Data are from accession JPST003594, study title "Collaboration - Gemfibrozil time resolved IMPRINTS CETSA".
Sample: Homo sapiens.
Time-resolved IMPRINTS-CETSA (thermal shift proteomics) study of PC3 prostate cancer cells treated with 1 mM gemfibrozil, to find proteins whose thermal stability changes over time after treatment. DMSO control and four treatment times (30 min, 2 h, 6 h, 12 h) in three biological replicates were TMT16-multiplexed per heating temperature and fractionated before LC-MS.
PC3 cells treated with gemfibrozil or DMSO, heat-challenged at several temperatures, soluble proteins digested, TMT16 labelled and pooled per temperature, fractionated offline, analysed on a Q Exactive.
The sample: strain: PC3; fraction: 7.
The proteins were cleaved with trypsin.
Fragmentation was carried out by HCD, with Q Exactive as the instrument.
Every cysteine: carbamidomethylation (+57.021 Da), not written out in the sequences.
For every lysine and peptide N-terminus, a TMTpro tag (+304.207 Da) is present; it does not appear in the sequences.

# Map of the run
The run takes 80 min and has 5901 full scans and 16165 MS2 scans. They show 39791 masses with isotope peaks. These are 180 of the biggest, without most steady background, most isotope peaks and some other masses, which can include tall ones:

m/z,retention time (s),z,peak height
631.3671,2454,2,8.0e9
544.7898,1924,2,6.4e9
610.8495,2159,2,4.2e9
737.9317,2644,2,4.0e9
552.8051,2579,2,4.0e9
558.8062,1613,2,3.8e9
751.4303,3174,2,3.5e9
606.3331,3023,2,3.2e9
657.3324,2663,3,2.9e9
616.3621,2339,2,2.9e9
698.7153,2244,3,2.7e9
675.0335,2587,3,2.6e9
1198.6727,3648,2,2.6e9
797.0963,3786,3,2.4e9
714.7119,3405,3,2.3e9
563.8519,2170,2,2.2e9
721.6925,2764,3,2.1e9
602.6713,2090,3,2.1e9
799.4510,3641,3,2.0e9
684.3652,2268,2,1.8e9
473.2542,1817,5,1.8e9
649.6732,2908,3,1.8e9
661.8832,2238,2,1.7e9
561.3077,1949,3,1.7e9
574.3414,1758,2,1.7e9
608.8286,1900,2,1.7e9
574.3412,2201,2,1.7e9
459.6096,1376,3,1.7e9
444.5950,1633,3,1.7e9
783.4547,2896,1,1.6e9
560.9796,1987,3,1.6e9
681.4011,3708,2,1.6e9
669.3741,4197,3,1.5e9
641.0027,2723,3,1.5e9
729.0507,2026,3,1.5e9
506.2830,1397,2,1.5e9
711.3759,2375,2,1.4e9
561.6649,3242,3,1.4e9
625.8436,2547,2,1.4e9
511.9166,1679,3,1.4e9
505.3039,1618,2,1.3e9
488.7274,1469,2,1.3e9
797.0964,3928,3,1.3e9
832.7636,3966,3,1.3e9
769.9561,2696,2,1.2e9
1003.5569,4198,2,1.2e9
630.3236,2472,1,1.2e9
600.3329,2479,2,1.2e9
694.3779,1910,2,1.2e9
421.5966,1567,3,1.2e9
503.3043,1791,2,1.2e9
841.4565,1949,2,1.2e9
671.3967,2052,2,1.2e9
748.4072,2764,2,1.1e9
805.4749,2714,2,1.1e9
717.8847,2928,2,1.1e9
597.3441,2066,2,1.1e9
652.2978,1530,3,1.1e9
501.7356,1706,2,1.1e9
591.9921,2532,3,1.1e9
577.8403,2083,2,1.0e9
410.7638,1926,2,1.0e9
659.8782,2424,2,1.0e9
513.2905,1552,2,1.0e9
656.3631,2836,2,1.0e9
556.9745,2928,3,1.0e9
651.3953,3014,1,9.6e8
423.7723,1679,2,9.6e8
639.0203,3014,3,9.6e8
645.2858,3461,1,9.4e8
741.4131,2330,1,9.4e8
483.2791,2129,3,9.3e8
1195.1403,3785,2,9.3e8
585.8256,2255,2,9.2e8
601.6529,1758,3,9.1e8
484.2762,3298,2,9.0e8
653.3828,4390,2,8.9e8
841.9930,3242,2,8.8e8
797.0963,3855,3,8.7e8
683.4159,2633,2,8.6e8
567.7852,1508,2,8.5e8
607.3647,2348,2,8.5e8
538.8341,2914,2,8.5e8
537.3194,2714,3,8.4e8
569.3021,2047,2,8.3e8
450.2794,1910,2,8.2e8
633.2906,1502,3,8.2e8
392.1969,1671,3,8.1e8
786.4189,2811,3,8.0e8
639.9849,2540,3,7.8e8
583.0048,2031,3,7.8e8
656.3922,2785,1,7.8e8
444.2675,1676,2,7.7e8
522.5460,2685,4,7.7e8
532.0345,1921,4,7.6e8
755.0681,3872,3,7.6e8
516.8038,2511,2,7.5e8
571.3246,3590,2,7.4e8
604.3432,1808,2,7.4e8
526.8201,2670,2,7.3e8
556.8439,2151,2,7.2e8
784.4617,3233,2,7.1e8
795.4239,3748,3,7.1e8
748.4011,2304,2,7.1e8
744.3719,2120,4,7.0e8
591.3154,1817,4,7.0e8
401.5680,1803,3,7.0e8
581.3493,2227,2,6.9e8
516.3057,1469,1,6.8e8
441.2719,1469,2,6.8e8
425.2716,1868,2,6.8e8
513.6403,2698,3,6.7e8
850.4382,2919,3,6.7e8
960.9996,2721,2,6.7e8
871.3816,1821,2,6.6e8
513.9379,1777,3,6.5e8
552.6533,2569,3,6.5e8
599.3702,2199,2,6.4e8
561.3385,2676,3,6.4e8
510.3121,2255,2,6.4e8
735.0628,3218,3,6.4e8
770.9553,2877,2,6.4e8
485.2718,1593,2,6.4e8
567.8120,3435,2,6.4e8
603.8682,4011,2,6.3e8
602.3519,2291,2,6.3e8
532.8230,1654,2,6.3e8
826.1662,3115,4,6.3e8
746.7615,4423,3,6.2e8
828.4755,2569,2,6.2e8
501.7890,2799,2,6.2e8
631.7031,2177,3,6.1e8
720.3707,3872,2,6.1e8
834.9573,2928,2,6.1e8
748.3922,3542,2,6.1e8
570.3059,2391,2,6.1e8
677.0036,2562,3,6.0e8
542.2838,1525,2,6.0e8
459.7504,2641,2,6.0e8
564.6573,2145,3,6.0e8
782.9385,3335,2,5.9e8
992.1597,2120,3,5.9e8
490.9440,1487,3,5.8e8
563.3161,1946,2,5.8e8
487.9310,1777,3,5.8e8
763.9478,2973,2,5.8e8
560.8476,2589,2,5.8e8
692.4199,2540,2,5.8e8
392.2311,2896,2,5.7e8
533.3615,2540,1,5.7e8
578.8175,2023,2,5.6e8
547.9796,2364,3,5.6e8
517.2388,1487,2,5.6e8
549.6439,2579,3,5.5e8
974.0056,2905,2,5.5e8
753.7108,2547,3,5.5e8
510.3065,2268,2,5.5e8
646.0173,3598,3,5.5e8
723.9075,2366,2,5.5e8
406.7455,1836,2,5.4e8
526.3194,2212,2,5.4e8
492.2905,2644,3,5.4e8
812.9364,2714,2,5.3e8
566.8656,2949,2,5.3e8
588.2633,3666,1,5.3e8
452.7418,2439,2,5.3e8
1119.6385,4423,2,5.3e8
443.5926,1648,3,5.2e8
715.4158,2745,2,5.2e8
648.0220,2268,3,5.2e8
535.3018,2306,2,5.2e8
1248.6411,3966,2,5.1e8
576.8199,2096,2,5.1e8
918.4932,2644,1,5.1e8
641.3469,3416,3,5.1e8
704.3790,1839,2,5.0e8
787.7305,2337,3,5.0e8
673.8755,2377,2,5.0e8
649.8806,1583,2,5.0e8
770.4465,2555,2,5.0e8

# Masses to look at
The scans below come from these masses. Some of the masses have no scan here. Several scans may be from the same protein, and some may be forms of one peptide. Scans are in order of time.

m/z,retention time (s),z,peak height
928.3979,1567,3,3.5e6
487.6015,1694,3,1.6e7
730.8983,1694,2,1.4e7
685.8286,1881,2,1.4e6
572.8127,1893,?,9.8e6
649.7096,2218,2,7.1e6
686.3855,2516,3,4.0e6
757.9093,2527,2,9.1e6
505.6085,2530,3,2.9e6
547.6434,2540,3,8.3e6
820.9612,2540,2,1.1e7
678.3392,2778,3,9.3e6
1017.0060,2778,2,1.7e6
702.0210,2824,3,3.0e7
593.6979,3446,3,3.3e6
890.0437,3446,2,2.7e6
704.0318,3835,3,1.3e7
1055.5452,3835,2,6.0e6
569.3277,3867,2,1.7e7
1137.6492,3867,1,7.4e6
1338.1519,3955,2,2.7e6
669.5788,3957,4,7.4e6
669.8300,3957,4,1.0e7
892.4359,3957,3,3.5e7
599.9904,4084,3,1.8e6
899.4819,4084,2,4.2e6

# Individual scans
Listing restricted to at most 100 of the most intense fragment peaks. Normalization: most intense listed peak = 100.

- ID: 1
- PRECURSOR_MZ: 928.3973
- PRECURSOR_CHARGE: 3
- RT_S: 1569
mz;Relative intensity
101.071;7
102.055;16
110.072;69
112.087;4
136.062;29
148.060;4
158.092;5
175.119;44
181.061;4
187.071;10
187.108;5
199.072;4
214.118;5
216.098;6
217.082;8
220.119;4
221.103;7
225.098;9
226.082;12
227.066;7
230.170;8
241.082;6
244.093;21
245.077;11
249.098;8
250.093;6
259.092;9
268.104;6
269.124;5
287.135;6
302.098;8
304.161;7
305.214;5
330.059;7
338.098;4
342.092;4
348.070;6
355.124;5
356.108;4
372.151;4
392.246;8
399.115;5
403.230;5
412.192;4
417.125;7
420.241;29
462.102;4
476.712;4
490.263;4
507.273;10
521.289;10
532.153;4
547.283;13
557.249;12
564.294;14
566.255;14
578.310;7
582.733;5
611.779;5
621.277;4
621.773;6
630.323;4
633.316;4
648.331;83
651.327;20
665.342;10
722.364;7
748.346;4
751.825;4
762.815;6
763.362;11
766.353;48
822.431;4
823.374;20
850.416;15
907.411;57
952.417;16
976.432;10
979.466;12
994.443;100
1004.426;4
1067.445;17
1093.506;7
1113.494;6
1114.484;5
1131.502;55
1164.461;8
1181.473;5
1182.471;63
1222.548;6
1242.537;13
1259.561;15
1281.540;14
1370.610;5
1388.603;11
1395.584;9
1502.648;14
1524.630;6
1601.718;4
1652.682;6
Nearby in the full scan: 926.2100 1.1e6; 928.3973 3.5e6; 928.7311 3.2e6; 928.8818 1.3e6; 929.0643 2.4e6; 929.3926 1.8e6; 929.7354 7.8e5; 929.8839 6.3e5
Assigned peaks:
- 175.119: y1 +R
- 304.161: y2 +E
- 403.230: y3 +V
- 490.263: y4 +S
- 547.283: y5 +G
- 648.331: y6 +T
- 763.362: y7 +D
- 907.411: y9 +GS
- 994.443: y10 +S
- 1131.502: y11 +H
- 566.255: y11++
- 1259.561: y12 +Q
- 1388.603: y13 +E
- 1502.648: y14 +N
- 751.825: y14++
- 1601.718: y15 +V
- 420.241: b1 +D
- 507.273: b2 +S
- 564.294: b3 +G
- 651.327: b4 +S
- 766.353: b5 +D
- 823.374: b6 +G
- 952.417: b7 +E
- 1067.445: b8 +D
- 1182.471: b9 +D
- 1281.540: b10 +V
- 1395.584: b11 +N
- 1524.630: b12 +E
- 1652.682: b13 +Q
- 158.092: y1-NH3
- 287.135: y2-NH3
- 630.323: y6-H2O
- 976.432: y10-H2O
- 1113.494: y11-H2O
- 1114.484: y11-NH3
- 557.249: y11-H2O++
- 1242.537: y12-NH3
- 621.277: y12-H2O++
- 621.773: y12-NH3++
- 633.316: b4-H2O
- 748.346: b5-H2O
- 1164.461: b9-H2O
- 392.246: a1
- 187.071: int. GE
- 187.108: int. SV
- 199.072: int. DT-H2O
- 214.118: int. VN
- 216.098: int. NE-CO
- 217.082: int. DT
- 225.098: int. HS
- 226.082: int. NE-H2O
- 227.066: int. ED-H2O
- 244.093: int. NE
- 245.077: int. ED
- 302.098: int. DGE
- 372.151: int. NEQ
- 417.125: int. DGED
- 101.071: immonium Q
- 102.055: immonium E
- 110.072: immonium H
- 112.087: immonium R-NH3
- 305.214: cleaved tag
Best hit: DSGSDGEDDVNEQHSGSDTGSVER [confident]
Protein: Protein IWS1 homolog (IWS1, Q96ST2)

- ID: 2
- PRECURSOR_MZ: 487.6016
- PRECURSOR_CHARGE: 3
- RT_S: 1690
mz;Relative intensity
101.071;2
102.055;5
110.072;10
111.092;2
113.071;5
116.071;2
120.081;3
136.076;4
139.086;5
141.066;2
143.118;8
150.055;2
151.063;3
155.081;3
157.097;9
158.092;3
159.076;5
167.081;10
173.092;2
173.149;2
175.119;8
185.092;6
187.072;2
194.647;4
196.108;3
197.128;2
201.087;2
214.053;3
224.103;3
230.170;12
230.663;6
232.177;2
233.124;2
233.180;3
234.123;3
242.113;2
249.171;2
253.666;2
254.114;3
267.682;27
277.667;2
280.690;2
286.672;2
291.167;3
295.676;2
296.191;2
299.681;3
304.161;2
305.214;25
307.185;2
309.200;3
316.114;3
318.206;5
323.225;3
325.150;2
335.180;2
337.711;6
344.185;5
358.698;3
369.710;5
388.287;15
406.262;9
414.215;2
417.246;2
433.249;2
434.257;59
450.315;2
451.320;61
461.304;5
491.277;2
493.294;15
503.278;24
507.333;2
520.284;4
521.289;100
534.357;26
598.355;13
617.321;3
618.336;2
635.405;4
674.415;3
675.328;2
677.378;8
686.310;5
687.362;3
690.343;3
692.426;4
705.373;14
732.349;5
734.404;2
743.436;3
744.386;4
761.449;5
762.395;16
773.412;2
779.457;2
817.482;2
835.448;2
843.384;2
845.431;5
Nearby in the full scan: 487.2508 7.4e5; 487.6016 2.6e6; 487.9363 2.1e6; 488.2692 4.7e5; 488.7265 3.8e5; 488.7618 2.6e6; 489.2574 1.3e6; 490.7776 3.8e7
Assigned peaks:
- 451.320: y1 +K
- 598.355: y2 +M[+15.9949]
- 299.681: y2++
- 434.257: b1 +E
- 521.289: b2 +S
- 618.336: b3 +P
- 705.373: b4 +S
- 762.395: b5 +G
- 534.357: y2-CH4SO
- 267.682: y2-CH4SO++
- 291.167: y2-NH3++
- 635.405: y3-CH4SO
- 692.426: y4-CH4SO
- 369.710: y4-H2O++
- 779.457: y5-CH4SO
- 503.278: b2-H2O
- 687.362: b4-H2O
- 744.386: b5-H2O
- 845.431: b6-H2O
- 406.262: a1
- 493.294: a2
- 677.378: a4
- 734.404: a5
- 141.066: int. GT-H2O
- 157.097: int. SP-CO
- 159.076: int. GT
- 167.081: int. SP-H2O
- 185.092: int. SP
- 224.103: int. PSG-H2O
- 242.113: int. PSG
- 102.055: immonium E
- 305.214: cleaved tag
Best hit: ESPSGTM[+15.9949]K [confident]
Protein: Acylamino-acid-releasing enzyme (APEH, P13798)

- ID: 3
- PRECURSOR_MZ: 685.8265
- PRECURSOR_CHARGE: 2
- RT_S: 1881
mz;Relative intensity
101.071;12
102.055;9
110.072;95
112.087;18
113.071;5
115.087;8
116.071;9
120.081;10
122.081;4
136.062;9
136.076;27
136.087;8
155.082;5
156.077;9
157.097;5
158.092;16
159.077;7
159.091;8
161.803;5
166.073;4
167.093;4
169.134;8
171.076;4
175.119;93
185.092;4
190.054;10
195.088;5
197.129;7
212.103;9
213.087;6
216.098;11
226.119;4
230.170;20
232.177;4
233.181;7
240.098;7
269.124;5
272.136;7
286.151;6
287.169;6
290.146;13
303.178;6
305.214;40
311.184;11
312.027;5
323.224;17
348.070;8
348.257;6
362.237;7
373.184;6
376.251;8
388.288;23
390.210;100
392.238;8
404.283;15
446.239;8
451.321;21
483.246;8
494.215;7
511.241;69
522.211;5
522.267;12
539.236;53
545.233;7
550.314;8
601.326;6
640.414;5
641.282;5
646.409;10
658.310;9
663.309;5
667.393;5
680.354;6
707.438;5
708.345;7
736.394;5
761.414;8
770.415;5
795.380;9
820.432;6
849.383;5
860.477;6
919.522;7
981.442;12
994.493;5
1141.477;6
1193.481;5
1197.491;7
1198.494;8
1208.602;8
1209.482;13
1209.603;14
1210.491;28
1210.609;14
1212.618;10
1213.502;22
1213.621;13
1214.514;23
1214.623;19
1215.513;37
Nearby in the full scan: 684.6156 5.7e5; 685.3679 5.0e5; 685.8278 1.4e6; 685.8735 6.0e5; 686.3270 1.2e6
Assigned peaks:
- 175.119: y1 +R
- 303.178: y2 +Q
- 390.210: y3 +S
- 663.309: y6 +SAD
- 849.383: y7 +W
- 362.237: b1 +G
- 522.267: b2 +C
- 708.345: b3 +W
- 795.380: b4 +S
- 981.442: b6 +AD
- 158.092: y1-NH3
- 286.151: y2-NH3
- 373.184: y3-NH3
- 680.354: a3
- 101.071: immonium Q
- 112.087: immonium R-NH3
- 159.091: immonium W
- 305.214: cleaved tag
Best hit: GCWSADSQR [confident]
Protein: Acylamino-acid-releasing enzyme (APEH, P13798)

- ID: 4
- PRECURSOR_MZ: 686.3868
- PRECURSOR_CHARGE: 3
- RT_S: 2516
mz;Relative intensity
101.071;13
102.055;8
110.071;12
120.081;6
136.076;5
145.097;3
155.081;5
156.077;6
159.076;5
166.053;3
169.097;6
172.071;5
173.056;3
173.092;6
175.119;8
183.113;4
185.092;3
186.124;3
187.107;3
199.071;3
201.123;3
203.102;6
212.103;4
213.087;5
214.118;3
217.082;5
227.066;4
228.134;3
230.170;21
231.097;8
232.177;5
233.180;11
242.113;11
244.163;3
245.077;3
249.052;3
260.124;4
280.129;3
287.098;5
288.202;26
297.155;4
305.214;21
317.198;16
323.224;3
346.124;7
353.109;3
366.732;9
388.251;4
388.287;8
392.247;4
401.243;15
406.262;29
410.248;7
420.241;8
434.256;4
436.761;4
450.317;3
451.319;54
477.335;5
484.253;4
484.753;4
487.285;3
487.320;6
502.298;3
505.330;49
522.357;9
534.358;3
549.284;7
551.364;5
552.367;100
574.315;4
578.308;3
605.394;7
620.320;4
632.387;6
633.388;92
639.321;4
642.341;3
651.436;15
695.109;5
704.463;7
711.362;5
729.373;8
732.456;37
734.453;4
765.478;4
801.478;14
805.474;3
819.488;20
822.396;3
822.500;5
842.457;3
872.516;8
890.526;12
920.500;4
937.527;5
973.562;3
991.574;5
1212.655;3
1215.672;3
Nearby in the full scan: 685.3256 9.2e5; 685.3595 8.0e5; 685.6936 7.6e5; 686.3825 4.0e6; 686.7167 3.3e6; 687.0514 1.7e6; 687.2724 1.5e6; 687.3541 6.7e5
Assigned peaks:
- 451.319: y1 +K
- 552.367: y2 +T
- 651.436: y3 +V
- 765.478: y4 +N
- 822.500: y5 +G
- 937.527: y6 +D
- 406.262: b1 +T
- 505.330: b2 +V
- 633.388: b3 +Q
- 732.456: b4 +V
- 819.488: b5 +S
- 890.526: b6 +A
- 991.574: b7 +T
- 534.358: y2-H2O
- 805.474: y5-NH3
- 920.500: y6-NH3
- 487.320: b2-H2O
- 801.478: b5-H2O
- 872.516: b6-H2O
- 973.562: b7-H2O
- 477.335: a2
- 605.394: a3
- 704.463: a4
- 145.097: int. AT-CO
- 155.081: int. AT-H2O
- 159.076: int. SA
- 169.097: int. VS-H2O
- 172.071: int. GN
- 173.056: int. DG
- 173.092: int. AT
- 183.113: int. VT-H2O
- 186.124: int. NV-CO
- 187.107: int. VS
- 201.123: int. VT
- 203.102: int. TE-CO
- 213.087: int. TE-H2O
- 214.118: int. NV
- 217.082: int. ED-CO
- 227.066: int. ED-H2O
- 228.134: int. VQ
- 231.097: int. TE
- 242.113: int. SAT-H2O
- 245.077: int. ED
- 260.124: int. SAT
- 287.098: int. DGN
- 346.124: int. TED
- 101.071: immonium Q
- 102.055: immonium E
- 305.214: cleaved tag
Best hit: TVQVSATEDGNVTK [confident]
Protein: Gasdermin-E (GSDME, O60443)

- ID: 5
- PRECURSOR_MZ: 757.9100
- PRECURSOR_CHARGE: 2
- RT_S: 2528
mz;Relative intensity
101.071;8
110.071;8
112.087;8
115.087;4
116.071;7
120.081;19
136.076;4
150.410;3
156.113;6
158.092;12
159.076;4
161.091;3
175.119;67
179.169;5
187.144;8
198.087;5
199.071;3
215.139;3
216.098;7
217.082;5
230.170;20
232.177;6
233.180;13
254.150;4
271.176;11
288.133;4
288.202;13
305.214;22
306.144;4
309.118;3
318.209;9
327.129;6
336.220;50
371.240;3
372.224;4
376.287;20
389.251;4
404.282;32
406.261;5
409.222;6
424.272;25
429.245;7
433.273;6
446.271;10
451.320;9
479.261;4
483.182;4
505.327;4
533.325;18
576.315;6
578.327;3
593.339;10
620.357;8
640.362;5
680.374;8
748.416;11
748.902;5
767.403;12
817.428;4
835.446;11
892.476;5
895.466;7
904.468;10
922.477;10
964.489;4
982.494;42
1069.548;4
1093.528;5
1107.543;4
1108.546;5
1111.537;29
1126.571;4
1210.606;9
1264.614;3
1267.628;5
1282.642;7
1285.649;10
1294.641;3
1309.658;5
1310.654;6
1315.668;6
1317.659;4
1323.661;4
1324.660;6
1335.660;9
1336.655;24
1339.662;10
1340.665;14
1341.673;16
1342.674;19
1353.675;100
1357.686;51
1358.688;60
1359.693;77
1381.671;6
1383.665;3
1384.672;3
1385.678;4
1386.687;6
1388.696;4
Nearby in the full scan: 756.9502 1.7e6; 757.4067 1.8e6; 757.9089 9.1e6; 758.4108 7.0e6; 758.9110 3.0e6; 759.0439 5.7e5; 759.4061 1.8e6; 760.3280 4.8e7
Assigned peaks:
- 175.119: y1 +R
- 288.202: y2 +L
- 389.251: y3 +T
- 446.271: y4 +G
- 593.339: y5 +F
- 680.374: y6 +S
- 767.403: y7 +S
- 895.466: y8 +Q
- 982.494: y9 +S
- 1111.537: y10 +E
- 404.282: b1 +V
- 533.325: b2 +E
- 620.357: b3 +S
- 748.416: b4 +Q
- 835.446: b5 +S
- 922.477: b6 +S
- 1069.548: b7 +F
- 1126.571: b8 +G
- 158.092: y1-NH3
- 271.176: y2-NH3
- 371.240: y3-H2O
- 372.224: y3-NH3
- 429.245: y4-NH3
- 576.315: y5-NH3
- 964.489: y9-H2O
- 1093.528: y10-H2O
- 904.468: b6-H2O
- 376.287: a1
- 505.327: a2
- 748.902: precursor-H2O++
- 288.133: int. FGT-H2O
- 306.144: int. FGT
- 101.071: immonium Q
- 112.087: immonium R-NH3
- 120.081: immonium F
- 305.214: cleaved tag
Best hit: VESQSSFGTLR [confident]
Protein: Gasdermin-E (GSDME, O60443)

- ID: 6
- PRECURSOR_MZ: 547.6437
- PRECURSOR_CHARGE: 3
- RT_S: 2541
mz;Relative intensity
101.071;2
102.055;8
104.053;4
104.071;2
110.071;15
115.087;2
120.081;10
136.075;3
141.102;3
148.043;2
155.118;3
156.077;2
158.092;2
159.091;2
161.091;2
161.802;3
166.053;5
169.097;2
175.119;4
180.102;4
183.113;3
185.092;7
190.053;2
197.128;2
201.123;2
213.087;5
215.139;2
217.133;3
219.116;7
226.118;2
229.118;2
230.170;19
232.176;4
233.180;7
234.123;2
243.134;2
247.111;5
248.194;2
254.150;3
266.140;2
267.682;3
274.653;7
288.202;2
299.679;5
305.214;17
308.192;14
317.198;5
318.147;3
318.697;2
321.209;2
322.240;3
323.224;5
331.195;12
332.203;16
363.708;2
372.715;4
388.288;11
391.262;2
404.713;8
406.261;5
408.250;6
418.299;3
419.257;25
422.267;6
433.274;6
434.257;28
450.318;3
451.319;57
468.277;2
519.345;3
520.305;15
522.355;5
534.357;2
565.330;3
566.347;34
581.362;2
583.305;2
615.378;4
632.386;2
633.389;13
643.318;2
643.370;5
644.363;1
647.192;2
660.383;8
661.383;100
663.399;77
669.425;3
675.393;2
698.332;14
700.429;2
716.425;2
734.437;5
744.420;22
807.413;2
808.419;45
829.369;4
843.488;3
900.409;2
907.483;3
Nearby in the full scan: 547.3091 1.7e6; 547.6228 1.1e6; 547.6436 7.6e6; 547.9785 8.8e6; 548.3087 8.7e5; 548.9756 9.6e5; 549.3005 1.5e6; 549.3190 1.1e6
Assigned peaks:
- 451.319: y1 +K
- 566.347: y2 +D
- 663.399: y3 +P
- 332.203: y3++
- 734.437: y4 +A
- 419.257: b1 +N
- 661.383: b3 +EI
- 808.419: b4 +M[+15.9949]
- 907.483: b5 +V
- 716.425: y4-H2O
- 408.250: y5-H2O++
- 643.370: b3-H2O
- 644.363: b3-NH3
- 744.420: b4-CH4SO
- 843.488: b5-CH4SO
- 391.262: a1
- 520.305: a2
- 633.389: a3
- 141.102: int. AP-CO
- 169.097: int. AP
- 185.092: int. PD-CO
- 213.087: int. PD
- 215.139: int. EI-CO
- 219.116: int. M[+15.9949]V-CO
- 243.134: int. EI
- 247.111: int. M[+15.9949]V
- 318.147: int. M[+15.9949]VA
- 102.055: immonium E
- 104.053: immonium M
- 305.214: cleaved tag
Best hit: NEIM[+15.9949]VAPDK [confident]
Protein: Dynein light chain roadblock-type 1 (DYNLRB1, Q9NP97)

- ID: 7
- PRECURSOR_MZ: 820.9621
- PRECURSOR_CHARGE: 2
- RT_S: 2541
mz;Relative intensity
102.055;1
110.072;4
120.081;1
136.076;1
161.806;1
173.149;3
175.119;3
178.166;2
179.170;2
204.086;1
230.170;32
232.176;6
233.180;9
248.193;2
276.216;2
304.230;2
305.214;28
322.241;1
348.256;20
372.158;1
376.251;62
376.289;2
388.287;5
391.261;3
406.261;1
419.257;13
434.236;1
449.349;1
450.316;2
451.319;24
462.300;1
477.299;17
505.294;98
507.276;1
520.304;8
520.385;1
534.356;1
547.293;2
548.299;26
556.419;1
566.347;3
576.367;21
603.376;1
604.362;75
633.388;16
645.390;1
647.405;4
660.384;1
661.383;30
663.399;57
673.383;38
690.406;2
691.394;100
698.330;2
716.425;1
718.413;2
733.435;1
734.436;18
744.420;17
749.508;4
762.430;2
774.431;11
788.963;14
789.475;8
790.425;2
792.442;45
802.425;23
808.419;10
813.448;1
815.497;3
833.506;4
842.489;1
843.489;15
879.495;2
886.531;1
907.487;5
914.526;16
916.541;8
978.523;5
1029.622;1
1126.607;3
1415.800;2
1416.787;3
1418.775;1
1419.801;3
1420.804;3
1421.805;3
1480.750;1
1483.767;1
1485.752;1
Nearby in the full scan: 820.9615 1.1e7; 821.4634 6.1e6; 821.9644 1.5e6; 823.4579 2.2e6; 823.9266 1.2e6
The same neutral mass as scan 6, in a different charge state and at about the same time. Recurring here: scan 6's b1, b3, b4, b5, y1, y2, y3 and y4.
Assigned peaks:
- 451.319: y1 +K
- 566.347: y2 +D
- 663.399: y3 +P
- 734.436: y4 +A
- 833.506: y5 +V
- 419.257: b1 +N
- 548.299: b2 +E
- 661.383: b3 +I
- 808.419: b4 +M[+15.9949]
- 907.487: b5 +V
- 978.523: b6 +A
- 645.390: y3-H2O
- 716.425: y4-H2O
- 815.497: y5-H2O
- 916.541: y6-CH4SO
- 1029.622: y7-CH4SO
- 744.420: b4-CH4SO
- 843.489: b5-CH4SO
- 914.526: b6-CH4SO
- 1126.607: b8-CH4SO
- 391.261: a1
- 520.304: a2
- 633.388: a3
- 879.495: a5
- 788.963: precursor-CH4SO++
- 102.055: immonium E
- 305.214: cleaved tag
Best hit: NEIM[+15.9949]VAPDK [confident]
Protein: Dynein light chain roadblock-type 1 (DYNLRB1, Q9NP97)

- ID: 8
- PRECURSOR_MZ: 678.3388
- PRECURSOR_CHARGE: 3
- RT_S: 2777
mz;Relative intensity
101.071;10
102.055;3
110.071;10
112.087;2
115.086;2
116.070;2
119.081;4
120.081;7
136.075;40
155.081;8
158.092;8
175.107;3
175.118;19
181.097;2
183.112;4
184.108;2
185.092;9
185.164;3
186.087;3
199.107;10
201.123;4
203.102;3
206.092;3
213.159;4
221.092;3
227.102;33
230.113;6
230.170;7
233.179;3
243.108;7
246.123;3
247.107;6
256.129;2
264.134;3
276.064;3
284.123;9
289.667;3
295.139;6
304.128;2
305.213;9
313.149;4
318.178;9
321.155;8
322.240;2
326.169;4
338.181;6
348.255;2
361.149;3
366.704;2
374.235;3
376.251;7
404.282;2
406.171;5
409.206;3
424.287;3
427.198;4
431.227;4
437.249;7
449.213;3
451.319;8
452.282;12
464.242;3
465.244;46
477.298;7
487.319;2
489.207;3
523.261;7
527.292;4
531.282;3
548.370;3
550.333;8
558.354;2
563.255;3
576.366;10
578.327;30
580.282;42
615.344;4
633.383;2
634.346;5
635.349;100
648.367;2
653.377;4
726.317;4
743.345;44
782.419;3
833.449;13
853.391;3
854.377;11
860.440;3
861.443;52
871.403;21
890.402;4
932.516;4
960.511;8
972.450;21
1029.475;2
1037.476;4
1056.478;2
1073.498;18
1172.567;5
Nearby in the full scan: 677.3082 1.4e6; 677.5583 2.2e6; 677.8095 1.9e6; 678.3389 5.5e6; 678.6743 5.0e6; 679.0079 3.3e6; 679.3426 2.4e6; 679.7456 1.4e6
Assigned peaks:
- 175.118: y1 +R
- 338.181: y2 +Y
- 523.261: y4 +GQ
- 580.282: y5 +G
- 743.345: y6 +Y
- 871.403: y7 +Q
- 972.450: y8 +T
- 1073.498: y9 +T
- 1172.567: y10 +V
- 465.244: b1 +C
- 578.327: b2 +L
- 635.349: b3 +G
- 861.443: b5 +PE
- 960.511: b6 +V
- 158.092: y1-NH3
- 321.155: y2-NH3
- 449.213: y3-NH3
- 563.255: y5-NH3
- 726.317: y6-NH3
- 854.377: y7-NH3
- 1056.478: y9-NH3
- 437.249: a1
- 550.333: a2
- 833.449: a5
- 932.516: a6
- 155.081: int. GP
- 175.107: int. TT-CO
- 183.112: int. VT-H2O
- 185.092: int. TT-H2O
- 186.087: int. GQ
- 199.107: int. PE-CO
- 201.123: int. VT
- 203.102: int. TT
- 221.092: int. YG
- 227.102: int. PE
- 230.113: int. TQ
- 243.108: int. GGQ
- 284.123: int. GPE
- 326.169: int. PEV
- 406.171: int. QYGG
- 101.071: immonium Q
- 102.055: immonium E
- 112.087: immonium R-NH3
- 136.075: immonium Y
- 305.213: cleaved tag
Best hit: CLGPEVTTQYGGQYR [confident]
Protein: Acylamino-acid-releasing enzyme (APEH, P13798)

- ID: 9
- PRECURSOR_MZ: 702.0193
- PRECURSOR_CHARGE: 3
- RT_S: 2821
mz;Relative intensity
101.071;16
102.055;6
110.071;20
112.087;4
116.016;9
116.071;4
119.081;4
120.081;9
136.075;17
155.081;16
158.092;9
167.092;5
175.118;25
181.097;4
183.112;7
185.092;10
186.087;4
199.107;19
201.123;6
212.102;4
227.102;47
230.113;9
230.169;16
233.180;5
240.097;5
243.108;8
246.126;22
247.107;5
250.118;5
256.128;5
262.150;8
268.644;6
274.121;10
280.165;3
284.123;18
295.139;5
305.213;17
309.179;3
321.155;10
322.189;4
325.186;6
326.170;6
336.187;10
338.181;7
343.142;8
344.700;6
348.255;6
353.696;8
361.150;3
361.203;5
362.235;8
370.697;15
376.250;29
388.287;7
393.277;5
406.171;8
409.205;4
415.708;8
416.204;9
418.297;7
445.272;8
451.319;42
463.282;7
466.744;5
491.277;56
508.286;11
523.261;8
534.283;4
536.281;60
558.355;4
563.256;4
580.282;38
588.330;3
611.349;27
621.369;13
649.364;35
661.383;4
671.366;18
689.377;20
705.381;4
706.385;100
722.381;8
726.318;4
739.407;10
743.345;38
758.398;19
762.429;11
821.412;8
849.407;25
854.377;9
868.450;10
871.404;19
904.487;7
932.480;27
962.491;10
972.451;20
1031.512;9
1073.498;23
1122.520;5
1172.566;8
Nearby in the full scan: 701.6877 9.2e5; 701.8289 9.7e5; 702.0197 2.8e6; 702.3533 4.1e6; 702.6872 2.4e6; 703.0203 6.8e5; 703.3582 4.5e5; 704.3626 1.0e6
Compared with scan 8, this peptide measures about 71.04 Da heavier. The peaks in common include that scan's y2, y4, y5, y6, y7, y8, y9 and y10. Shifted by that mass: that scan's b1 to 536.281 (b2 here), b2 to 649.364 (b3 here), b3 to 706.385 (b4 here), b5 to 932.480 (b6 here).
Assigned peaks:
- 175.118: y1 +R
- 338.181: y2 +Y
- 523.261: y4 +GQ
- 580.282: y5 +G
- 743.345: y6 +Y
- 871.404: y7 +Q
- 972.451: y8 +T
- 1073.498: y9 +T
- 1172.566: y10 +V
- 376.250: b1 +A
- 536.281: b2 +C
- 649.364: b3 +L
- 706.385: b4 +G
- 932.480: b6 +PE
- 158.092: y1-NH3
- 321.155: y2-NH3
- 563.256: y5-NH3
- 726.318: y6-NH3
- 854.377: y7-NH3
- 348.255: a1
- 508.286: a2
- 621.369: a3
- 904.487: a6
- 243.108: int. GGQ
- 284.123: int. GPE
- 326.170: int. PEV
- 406.171: int. QYGG
- 101.071: immonium Q
- 102.055: immonium E
- 112.087: immonium R-NH3
- 136.075: immonium Y
- 305.213: cleaved tag
Best hit: ACLGPEVTTQYGGQYR [confident]
Protein: Acylamino-acid-releasing enzyme (APEH, P13798)

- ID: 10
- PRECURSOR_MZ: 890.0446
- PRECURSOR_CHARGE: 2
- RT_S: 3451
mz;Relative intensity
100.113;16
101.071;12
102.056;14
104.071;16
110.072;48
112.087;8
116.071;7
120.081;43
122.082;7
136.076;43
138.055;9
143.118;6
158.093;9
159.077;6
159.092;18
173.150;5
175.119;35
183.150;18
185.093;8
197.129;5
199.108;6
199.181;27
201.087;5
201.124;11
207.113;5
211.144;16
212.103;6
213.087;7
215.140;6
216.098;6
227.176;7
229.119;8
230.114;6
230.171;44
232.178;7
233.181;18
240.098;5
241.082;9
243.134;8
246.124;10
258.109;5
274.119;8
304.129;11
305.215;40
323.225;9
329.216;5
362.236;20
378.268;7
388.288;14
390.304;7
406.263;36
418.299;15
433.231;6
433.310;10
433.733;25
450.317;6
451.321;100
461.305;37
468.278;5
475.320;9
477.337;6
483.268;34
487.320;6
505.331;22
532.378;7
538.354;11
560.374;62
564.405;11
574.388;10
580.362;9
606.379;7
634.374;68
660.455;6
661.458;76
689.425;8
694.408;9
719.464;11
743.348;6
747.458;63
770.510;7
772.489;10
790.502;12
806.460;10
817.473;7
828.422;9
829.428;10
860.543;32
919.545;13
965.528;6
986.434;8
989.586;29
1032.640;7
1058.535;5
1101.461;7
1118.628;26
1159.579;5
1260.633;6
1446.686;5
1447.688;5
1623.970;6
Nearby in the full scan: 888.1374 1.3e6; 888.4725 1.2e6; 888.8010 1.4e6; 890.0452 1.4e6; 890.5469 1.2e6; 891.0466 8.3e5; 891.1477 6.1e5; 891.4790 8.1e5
Assigned peaks:
- 451.321: y1 +K
- 564.405: y2 +I
- 661.458: y3 +P
- 790.502: y4 +E
- 919.545: y5 +E
- 406.263: b1 +T
- 505.331: b2 +V
- 634.374: b3 +E
- 747.458: b4 +L
- 860.543: b5 +I
- 989.586: b6 +E
- 1118.628: b7 +E
- 433.310: y1-H2O
- 772.489: y4-H2O
- 487.320: b2-H2O
- 378.268: a1
- 477.337: a2
- 606.379: a3
- 719.464: a4
- 102.056: immonium E
- 305.215: cleaved tag
Best hit: TVELIEEPIK [confident]
Protein: Beta-mannosidase (MANBA, O00462)

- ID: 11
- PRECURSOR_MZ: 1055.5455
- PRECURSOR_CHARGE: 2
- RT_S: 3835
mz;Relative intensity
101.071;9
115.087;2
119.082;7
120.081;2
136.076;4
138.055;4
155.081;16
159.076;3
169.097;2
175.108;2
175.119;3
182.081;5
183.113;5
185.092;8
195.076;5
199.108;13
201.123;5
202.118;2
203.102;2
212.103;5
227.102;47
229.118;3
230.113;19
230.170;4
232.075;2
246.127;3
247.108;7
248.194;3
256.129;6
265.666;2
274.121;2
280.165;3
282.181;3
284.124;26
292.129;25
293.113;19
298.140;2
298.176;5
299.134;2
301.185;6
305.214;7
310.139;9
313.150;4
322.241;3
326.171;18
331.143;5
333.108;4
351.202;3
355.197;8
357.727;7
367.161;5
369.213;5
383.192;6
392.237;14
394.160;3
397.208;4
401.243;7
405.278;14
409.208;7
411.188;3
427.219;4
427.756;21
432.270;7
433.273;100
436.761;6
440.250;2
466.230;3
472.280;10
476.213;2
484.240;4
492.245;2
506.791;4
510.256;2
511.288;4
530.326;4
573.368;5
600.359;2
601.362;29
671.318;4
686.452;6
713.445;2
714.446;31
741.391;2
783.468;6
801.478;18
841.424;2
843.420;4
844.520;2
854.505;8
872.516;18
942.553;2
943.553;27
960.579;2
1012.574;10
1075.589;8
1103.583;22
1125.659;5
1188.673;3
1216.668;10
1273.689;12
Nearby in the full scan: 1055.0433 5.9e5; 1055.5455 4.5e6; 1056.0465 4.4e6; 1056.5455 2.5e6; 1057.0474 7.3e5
Assigned peaks:
- 182.081: y1 +Y
- 310.139: y2 +Q
- 411.188: y3 +T
- 433.273: b1 +Q
- 530.326: b2 +P
- 601.362: b3 +A
- 714.446: b4 +L
- 801.478: b5 +S
- 872.516: b6 +A
- 943.553: b7 +A
- 1103.583: b8 +C
- 1216.668: b9 +L
- 1273.689: b10 +G
- 292.129: y2-H2O
- 293.113: y2-NH3
- 394.160: y3-NH3
- 783.468: b5-H2O
- 854.505: b6-H2O
- 405.278: a1
- 573.368: a3
- 686.452: a4
- 844.520: a6
- 1075.589: a8
- 1188.673: a9
- 155.081: int. GP
- 159.076: int. SA
- 169.097: int. PA
- 175.108: int. TT-CO
- 183.113: int. LS-H2O
- 185.092: int. TT-H2O
- 199.108: int. PE-CO
- 201.123: int. LS
- 202.118: int. TQ-CO
- 203.102: int. TT
- 212.103: int. TQ-H2O
- 227.102: int. PE
- 229.118: int. EV
- 230.113: int. TQ
- 232.075: int. AC
- 246.127: int. CL-CO
- 274.121: int. CL
- 282.181: int. PAL
- 284.124: int. GPE
- 326.171: int. PEV
- 331.143: int. CLG
- 369.213: int. PALS
- 383.192: int. GPEV
- 397.208: int. LGPE
- 427.219: int. PEVT
- 440.250: int. PALSA
- 511.288: int. PALSAA
- 101.071: immonium Q
- 136.076: immonium Y
- 305.214: cleaved tag
Best hit: QPALSAACLGPEVTTQY [confident]
Protein: Acylamino-acid-releasing enzyme (APEH, P13798)

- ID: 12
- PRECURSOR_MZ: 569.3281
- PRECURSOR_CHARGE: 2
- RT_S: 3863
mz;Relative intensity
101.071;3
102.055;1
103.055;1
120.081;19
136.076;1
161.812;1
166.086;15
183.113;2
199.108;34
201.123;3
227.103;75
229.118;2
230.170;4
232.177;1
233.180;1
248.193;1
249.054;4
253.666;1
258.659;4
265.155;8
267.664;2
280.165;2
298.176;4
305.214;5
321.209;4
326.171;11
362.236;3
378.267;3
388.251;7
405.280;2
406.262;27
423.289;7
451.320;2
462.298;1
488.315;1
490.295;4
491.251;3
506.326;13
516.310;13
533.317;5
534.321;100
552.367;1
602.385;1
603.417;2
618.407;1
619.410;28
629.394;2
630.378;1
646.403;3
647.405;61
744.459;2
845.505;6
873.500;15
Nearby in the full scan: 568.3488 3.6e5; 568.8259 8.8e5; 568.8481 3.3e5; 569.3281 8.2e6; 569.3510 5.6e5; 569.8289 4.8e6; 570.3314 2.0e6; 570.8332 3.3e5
Assigned peaks:
- 166.086: y1 +F
- 265.155: y2 +V
- 491.251: y4 +PE
- 406.262: b1 +T
- 534.321: b2 +Q
- 647.405: b3 +I
- 744.459: b4 +P
- 873.500: b5 +E
- 516.310: b2-H2O
- 629.394: b3-H2O
- 630.378: b3-NH3
- 378.267: a1
- 506.326: a2
- 619.410: a3
- 845.505: a5
- 199.108: int. PE-CO
- 201.123: int. EV-CO
- 227.103: int. PE
- 229.118: int. EV
- 326.171: int. PEV
- 101.071: immonium Q
- 102.055: immonium E
- 120.081: immonium F
- 305.214: cleaved tag
Best hit: TQIPEVF [confident]
Protein: Vitamin D-binding protein (GC, Q3MHN5, Bos taurus), a common contaminant

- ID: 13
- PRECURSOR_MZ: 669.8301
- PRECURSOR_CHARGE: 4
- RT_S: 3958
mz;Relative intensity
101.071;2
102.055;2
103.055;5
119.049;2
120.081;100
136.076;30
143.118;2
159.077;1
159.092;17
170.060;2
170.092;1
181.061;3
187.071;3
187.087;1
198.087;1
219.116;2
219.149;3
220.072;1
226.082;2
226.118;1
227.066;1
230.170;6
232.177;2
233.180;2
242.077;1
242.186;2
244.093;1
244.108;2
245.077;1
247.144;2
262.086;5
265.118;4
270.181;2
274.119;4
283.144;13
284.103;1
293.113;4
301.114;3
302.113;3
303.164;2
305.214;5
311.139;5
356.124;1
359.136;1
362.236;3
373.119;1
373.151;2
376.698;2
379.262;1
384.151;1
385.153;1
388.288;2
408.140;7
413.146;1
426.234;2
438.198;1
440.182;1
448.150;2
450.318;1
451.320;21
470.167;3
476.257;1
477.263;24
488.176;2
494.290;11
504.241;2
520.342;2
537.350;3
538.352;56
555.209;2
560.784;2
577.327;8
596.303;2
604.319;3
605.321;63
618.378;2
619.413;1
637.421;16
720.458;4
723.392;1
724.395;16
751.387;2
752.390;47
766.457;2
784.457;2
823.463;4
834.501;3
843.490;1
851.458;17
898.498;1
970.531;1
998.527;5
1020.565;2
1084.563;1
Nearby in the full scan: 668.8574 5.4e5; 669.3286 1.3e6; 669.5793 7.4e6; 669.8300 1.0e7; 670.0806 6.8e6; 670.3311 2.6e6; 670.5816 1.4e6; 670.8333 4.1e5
Assigned peaks:
- 451.320: y1 +K
- 538.352: y2 +S
- 637.421: y3 +V
- 784.457: y4 +M[+15.9949]
- 898.498: y5 +N
- 1084.563: y7 +GE
- 362.236: b1 +G
- 477.263: b2 +D
- 605.321: b3 +Q
- 752.390: b4 +F
- 851.458: b5 +V
- 998.527: b6 +F
- 520.342: y2-H2O
- 619.413: y3-H2O
- 720.458: y4-CH4SO
- 834.501: y5-CH4SO
- 1020.565: y7-CH4SO
- 577.327: a3
- 724.395: a4
- 823.463: a5
- 970.531: a6
- 159.077: int. GE-CO
- 187.071: int. GE
- 219.149: int. FV-CO
- 227.066: int. ED-H2O
- 244.093: int. DQ
- 244.108: int. WG
- 245.077: int. ED
- 247.144: int. FV
- 262.086: int. NM[+15.9949]
- 265.118: int. YE-CO
- 274.119: int. DW-CO
- 283.144: int. FY-CO
- 293.113: int. YE
- 301.114: int. GEN
- 302.113: int. DW
- 311.139: int. FY
- 359.136: int. DWG
- 373.151: int. WGE
- 408.140: int. YED
- 440.182: int. FYE
- 448.150: int. GENM[+15.9949]
- 488.176: int. EDWG
- 555.209: int. FYED
- 101.071: immonium Q
- 102.055: immonium E
- 120.081: immonium F
- 136.076: immonium Y
- 159.092: immonium W
- 305.214: cleaved tag
Best hit: GDQFVFYEDWGENM[+15.9949]VSK via the M+1 peak [confident]
Protein: Acylamino-acid-releasing enzyme (APEH, P13798)

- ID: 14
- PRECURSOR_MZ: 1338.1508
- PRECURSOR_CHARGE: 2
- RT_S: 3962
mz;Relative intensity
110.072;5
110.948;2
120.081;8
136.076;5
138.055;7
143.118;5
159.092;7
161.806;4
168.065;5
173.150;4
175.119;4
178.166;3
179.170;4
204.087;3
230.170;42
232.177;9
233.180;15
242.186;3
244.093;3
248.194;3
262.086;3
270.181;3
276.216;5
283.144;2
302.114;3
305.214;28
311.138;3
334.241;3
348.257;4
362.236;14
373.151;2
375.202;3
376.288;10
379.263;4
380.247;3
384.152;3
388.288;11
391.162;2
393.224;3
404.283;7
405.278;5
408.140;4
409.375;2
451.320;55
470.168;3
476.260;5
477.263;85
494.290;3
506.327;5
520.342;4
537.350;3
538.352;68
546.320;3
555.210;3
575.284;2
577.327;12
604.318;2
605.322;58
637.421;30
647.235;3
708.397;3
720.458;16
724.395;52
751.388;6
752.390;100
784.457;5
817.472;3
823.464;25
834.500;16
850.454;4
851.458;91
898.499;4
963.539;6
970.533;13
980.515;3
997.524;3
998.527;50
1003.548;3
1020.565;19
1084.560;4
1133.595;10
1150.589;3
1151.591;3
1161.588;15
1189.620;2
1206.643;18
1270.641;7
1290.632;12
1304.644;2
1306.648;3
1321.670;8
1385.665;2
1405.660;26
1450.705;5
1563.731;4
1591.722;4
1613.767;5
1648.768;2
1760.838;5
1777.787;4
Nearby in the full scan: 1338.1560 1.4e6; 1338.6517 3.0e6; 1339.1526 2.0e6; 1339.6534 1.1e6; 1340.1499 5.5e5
Assigned peaks:
- 451.320: y1 +K
- 538.352: y2 +S
- 637.421: y3 +V
- 784.457: y4 +M[+15.9949]
- 898.499: y5 +N
- 1084.560: y7 +GE
- 1270.641: y8 +W
- 1385.665: y9 +D
- 362.236: b1 +G
- 477.263: b2 +D
- 605.322: b3 +Q
- 752.390: b4 +F
- 851.458: b5 +V
- 998.527: b6 +F
- 1161.588: b7 +Y
- 1290.632: b8 +E
- 1405.660: b9 +D
- 1648.768: b11 +WG
- 1777.787: b12 +E
- 520.342: y2-H2O
- 720.458: y4-CH4SO
- 834.500: y5-CH4SO
- 963.539: y6-CH4SO
- 1020.565: y7-CH4SO
- 1206.643: y8-CH4SO
- 1321.670: y9-CH4SO
- 1450.705: y10-CH4SO
- 1613.767: y11-CH4SO
- 1760.838: y12-CH4SO
- 980.515: b6-H2O
- 334.241: a1
- 577.327: a3
- 724.395: a4
- 823.464: a5
- 970.533: a6
- 1133.595: a7
- 244.093: int. DQ
- 262.086: int. NM[+15.9949]
- 283.144: int. FY-CO
- 302.114: int. DW
- 311.138: int. FY
- 373.151: int. WGE
- 375.202: int. QFV
- 391.162: int. DQF
- 408.140: int. YED
- 555.210: int. FYED
- 120.081: immonium F
- 136.076: immonium Y
- 159.092: immonium W
- 305.214: cleaved tag
Best hit: GDQFVFYEDWGENM[+15.9949]VSK [confident]
Protein: Acylamino-acid-releasing enzyme (APEH, P13798)

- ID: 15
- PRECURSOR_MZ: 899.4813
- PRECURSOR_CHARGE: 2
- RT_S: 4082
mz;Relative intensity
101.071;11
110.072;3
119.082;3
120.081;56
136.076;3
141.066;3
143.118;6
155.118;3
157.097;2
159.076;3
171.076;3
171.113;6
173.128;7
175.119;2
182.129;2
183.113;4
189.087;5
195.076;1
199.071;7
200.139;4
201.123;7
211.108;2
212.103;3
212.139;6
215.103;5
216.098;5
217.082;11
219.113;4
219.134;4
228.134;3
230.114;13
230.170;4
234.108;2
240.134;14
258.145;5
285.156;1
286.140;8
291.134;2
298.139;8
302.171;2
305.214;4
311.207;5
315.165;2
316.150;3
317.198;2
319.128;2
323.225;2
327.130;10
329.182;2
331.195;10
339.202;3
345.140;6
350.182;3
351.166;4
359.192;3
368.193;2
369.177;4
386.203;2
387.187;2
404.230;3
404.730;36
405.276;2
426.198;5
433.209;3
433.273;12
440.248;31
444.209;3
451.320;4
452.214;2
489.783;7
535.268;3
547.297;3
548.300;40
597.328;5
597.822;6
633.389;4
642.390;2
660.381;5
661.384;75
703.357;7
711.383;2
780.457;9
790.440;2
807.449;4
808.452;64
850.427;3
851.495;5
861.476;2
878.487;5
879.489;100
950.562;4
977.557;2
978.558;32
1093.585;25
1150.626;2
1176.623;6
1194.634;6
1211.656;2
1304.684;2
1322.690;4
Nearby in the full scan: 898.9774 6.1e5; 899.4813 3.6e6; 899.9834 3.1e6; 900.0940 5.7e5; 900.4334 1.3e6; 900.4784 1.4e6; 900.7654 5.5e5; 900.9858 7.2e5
Assigned peaks:
- 219.134: y2 +VT
- 433.273: b1 +Q
- 548.300: b2 +D
- 661.384: b3 +L
- 808.452: b4 +F
- 879.489: b5 +A
- 978.558: b6 +V
- 1093.585: b7 +D
- 1194.634: b8 +T
- 1322.690: b9 +Q
- 201.123: y2-H2O
- 302.171: y3-H2O
- 359.192: y4-H2O
- 790.440: b4-H2O
- 861.476: b5-H2O
- 1176.623: b8-H2O
- 1304.684: b9-H2O
- 405.276: a1
- 633.389: a3
- 780.457: a4
- 851.495: a5
- 950.562: a6
- 141.066: int. GT-H2O
- 143.118: int. AV-CO
- 157.097: int. VG
- 159.076: int. GT
- 171.113: int. AV
- 189.087: int. DT-CO
- 199.071: int. DT-H2O
- 200.139: int. QV-CO
- 212.103: int. TQ-H2O
- 215.103: int. VD
- 217.082: int. DT
- 219.113: int. FA
- 228.134: int. QV
- 230.114: int. TQ
- 240.134: int. VGT-H2O
- 258.145: int. VGT
- 285.156: int. QVG
- 286.140: int. AVD
- 298.139: int. VDT-H2O
- 316.150: int. VDT
- 327.130: int. DTQ-H2O
- 329.182: int. TQV
- 345.140: int. DTQ
- 386.203: int. TQVG
- 387.187: int. AVDT
- 433.209: int. FAVD
- 444.209: int. VDTQ
- 101.071: immonium Q
- 120.081: immonium F
- 305.214: cleaved tag
Best hit: QDLFAVDTQVGTVT [confident]
Protein: Acylamino-acid-releasing enzyme (APEH, P13798)

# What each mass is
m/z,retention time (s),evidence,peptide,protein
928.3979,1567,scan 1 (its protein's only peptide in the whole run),DSGSDGEDDVNEQHSGSDTGSVER,IWS1 (rests on one peptide)
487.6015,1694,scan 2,ESPSGTM[+15.9949]K,APEH
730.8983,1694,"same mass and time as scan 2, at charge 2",ESPSGTM[+15.9949]K,APEH
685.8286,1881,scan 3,GCWSADSQR,APEH
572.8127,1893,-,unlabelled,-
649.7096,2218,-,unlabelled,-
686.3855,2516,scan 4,TVQVSATEDGNVTK,GSDME
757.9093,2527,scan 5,VESQSSFGTLR,GSDME
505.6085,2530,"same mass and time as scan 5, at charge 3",VESQSSFGTLR,GSDME
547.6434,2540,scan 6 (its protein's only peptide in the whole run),NEIM[+15.9949]VAPDK,DYNLRB1 (rests on one peptide)
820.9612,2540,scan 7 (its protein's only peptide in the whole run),NEIM[+15.9949]VAPDK,DYNLRB1 (rests on one peptide)
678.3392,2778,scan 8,CLGPEVTTQYGGQYR,APEH
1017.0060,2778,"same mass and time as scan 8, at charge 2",CLGPEVTTQYGGQYR,APEH
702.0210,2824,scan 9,ACLGPEVTTQYGGQYR,APEH
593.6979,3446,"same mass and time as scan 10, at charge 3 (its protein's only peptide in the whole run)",TVELIEEPIK,MANBA (rests on one peptide)
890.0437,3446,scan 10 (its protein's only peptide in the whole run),TVELIEEPIK,MANBA (rests on one peptide)
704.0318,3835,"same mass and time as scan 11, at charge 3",QPALSAACLGPEVTTQY,APEH
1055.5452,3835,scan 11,QPALSAACLGPEVTTQY,APEH
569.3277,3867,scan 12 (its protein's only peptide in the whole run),TQIPEVF,"GC of Bos taurus, a contaminant (rests on one peptide)"
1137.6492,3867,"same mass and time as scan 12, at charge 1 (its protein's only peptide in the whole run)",TQIPEVF,"GC of Bos taurus, a contaminant (rests on one peptide)"
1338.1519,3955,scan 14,GDQFVFYEDWGENM[+15.9949]VSK,APEH
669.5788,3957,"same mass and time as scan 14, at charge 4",GDQFVFYEDWGENM[+15.9949]VSK,APEH
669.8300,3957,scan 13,GDQFVFYEDWGENM[+15.9949]VSK via the M+1 peak,APEH
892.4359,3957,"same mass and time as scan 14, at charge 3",GDQFVFYEDWGENM[+15.9949]VSK,APEH
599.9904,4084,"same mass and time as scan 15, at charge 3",QDLFAVDTQVGTVT,APEH
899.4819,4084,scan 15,QDLFAVDTQVGTVT,APEH

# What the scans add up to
- Scans 2, 3, 8, 9, 11, 13, 14 and 15: 7 peptides of Acylamino-acid-releasing enzyme (APEH, P13798). These scans cover residues 23-44, 96-103, 203-219, 367-375 and 386-399 of its 732 residues.
- Scans 4 and 5: 2 peptides of Gasdermin-E (GSDME, O60443). These scans cover residues 109-119 and 190-203 of its 496 residues.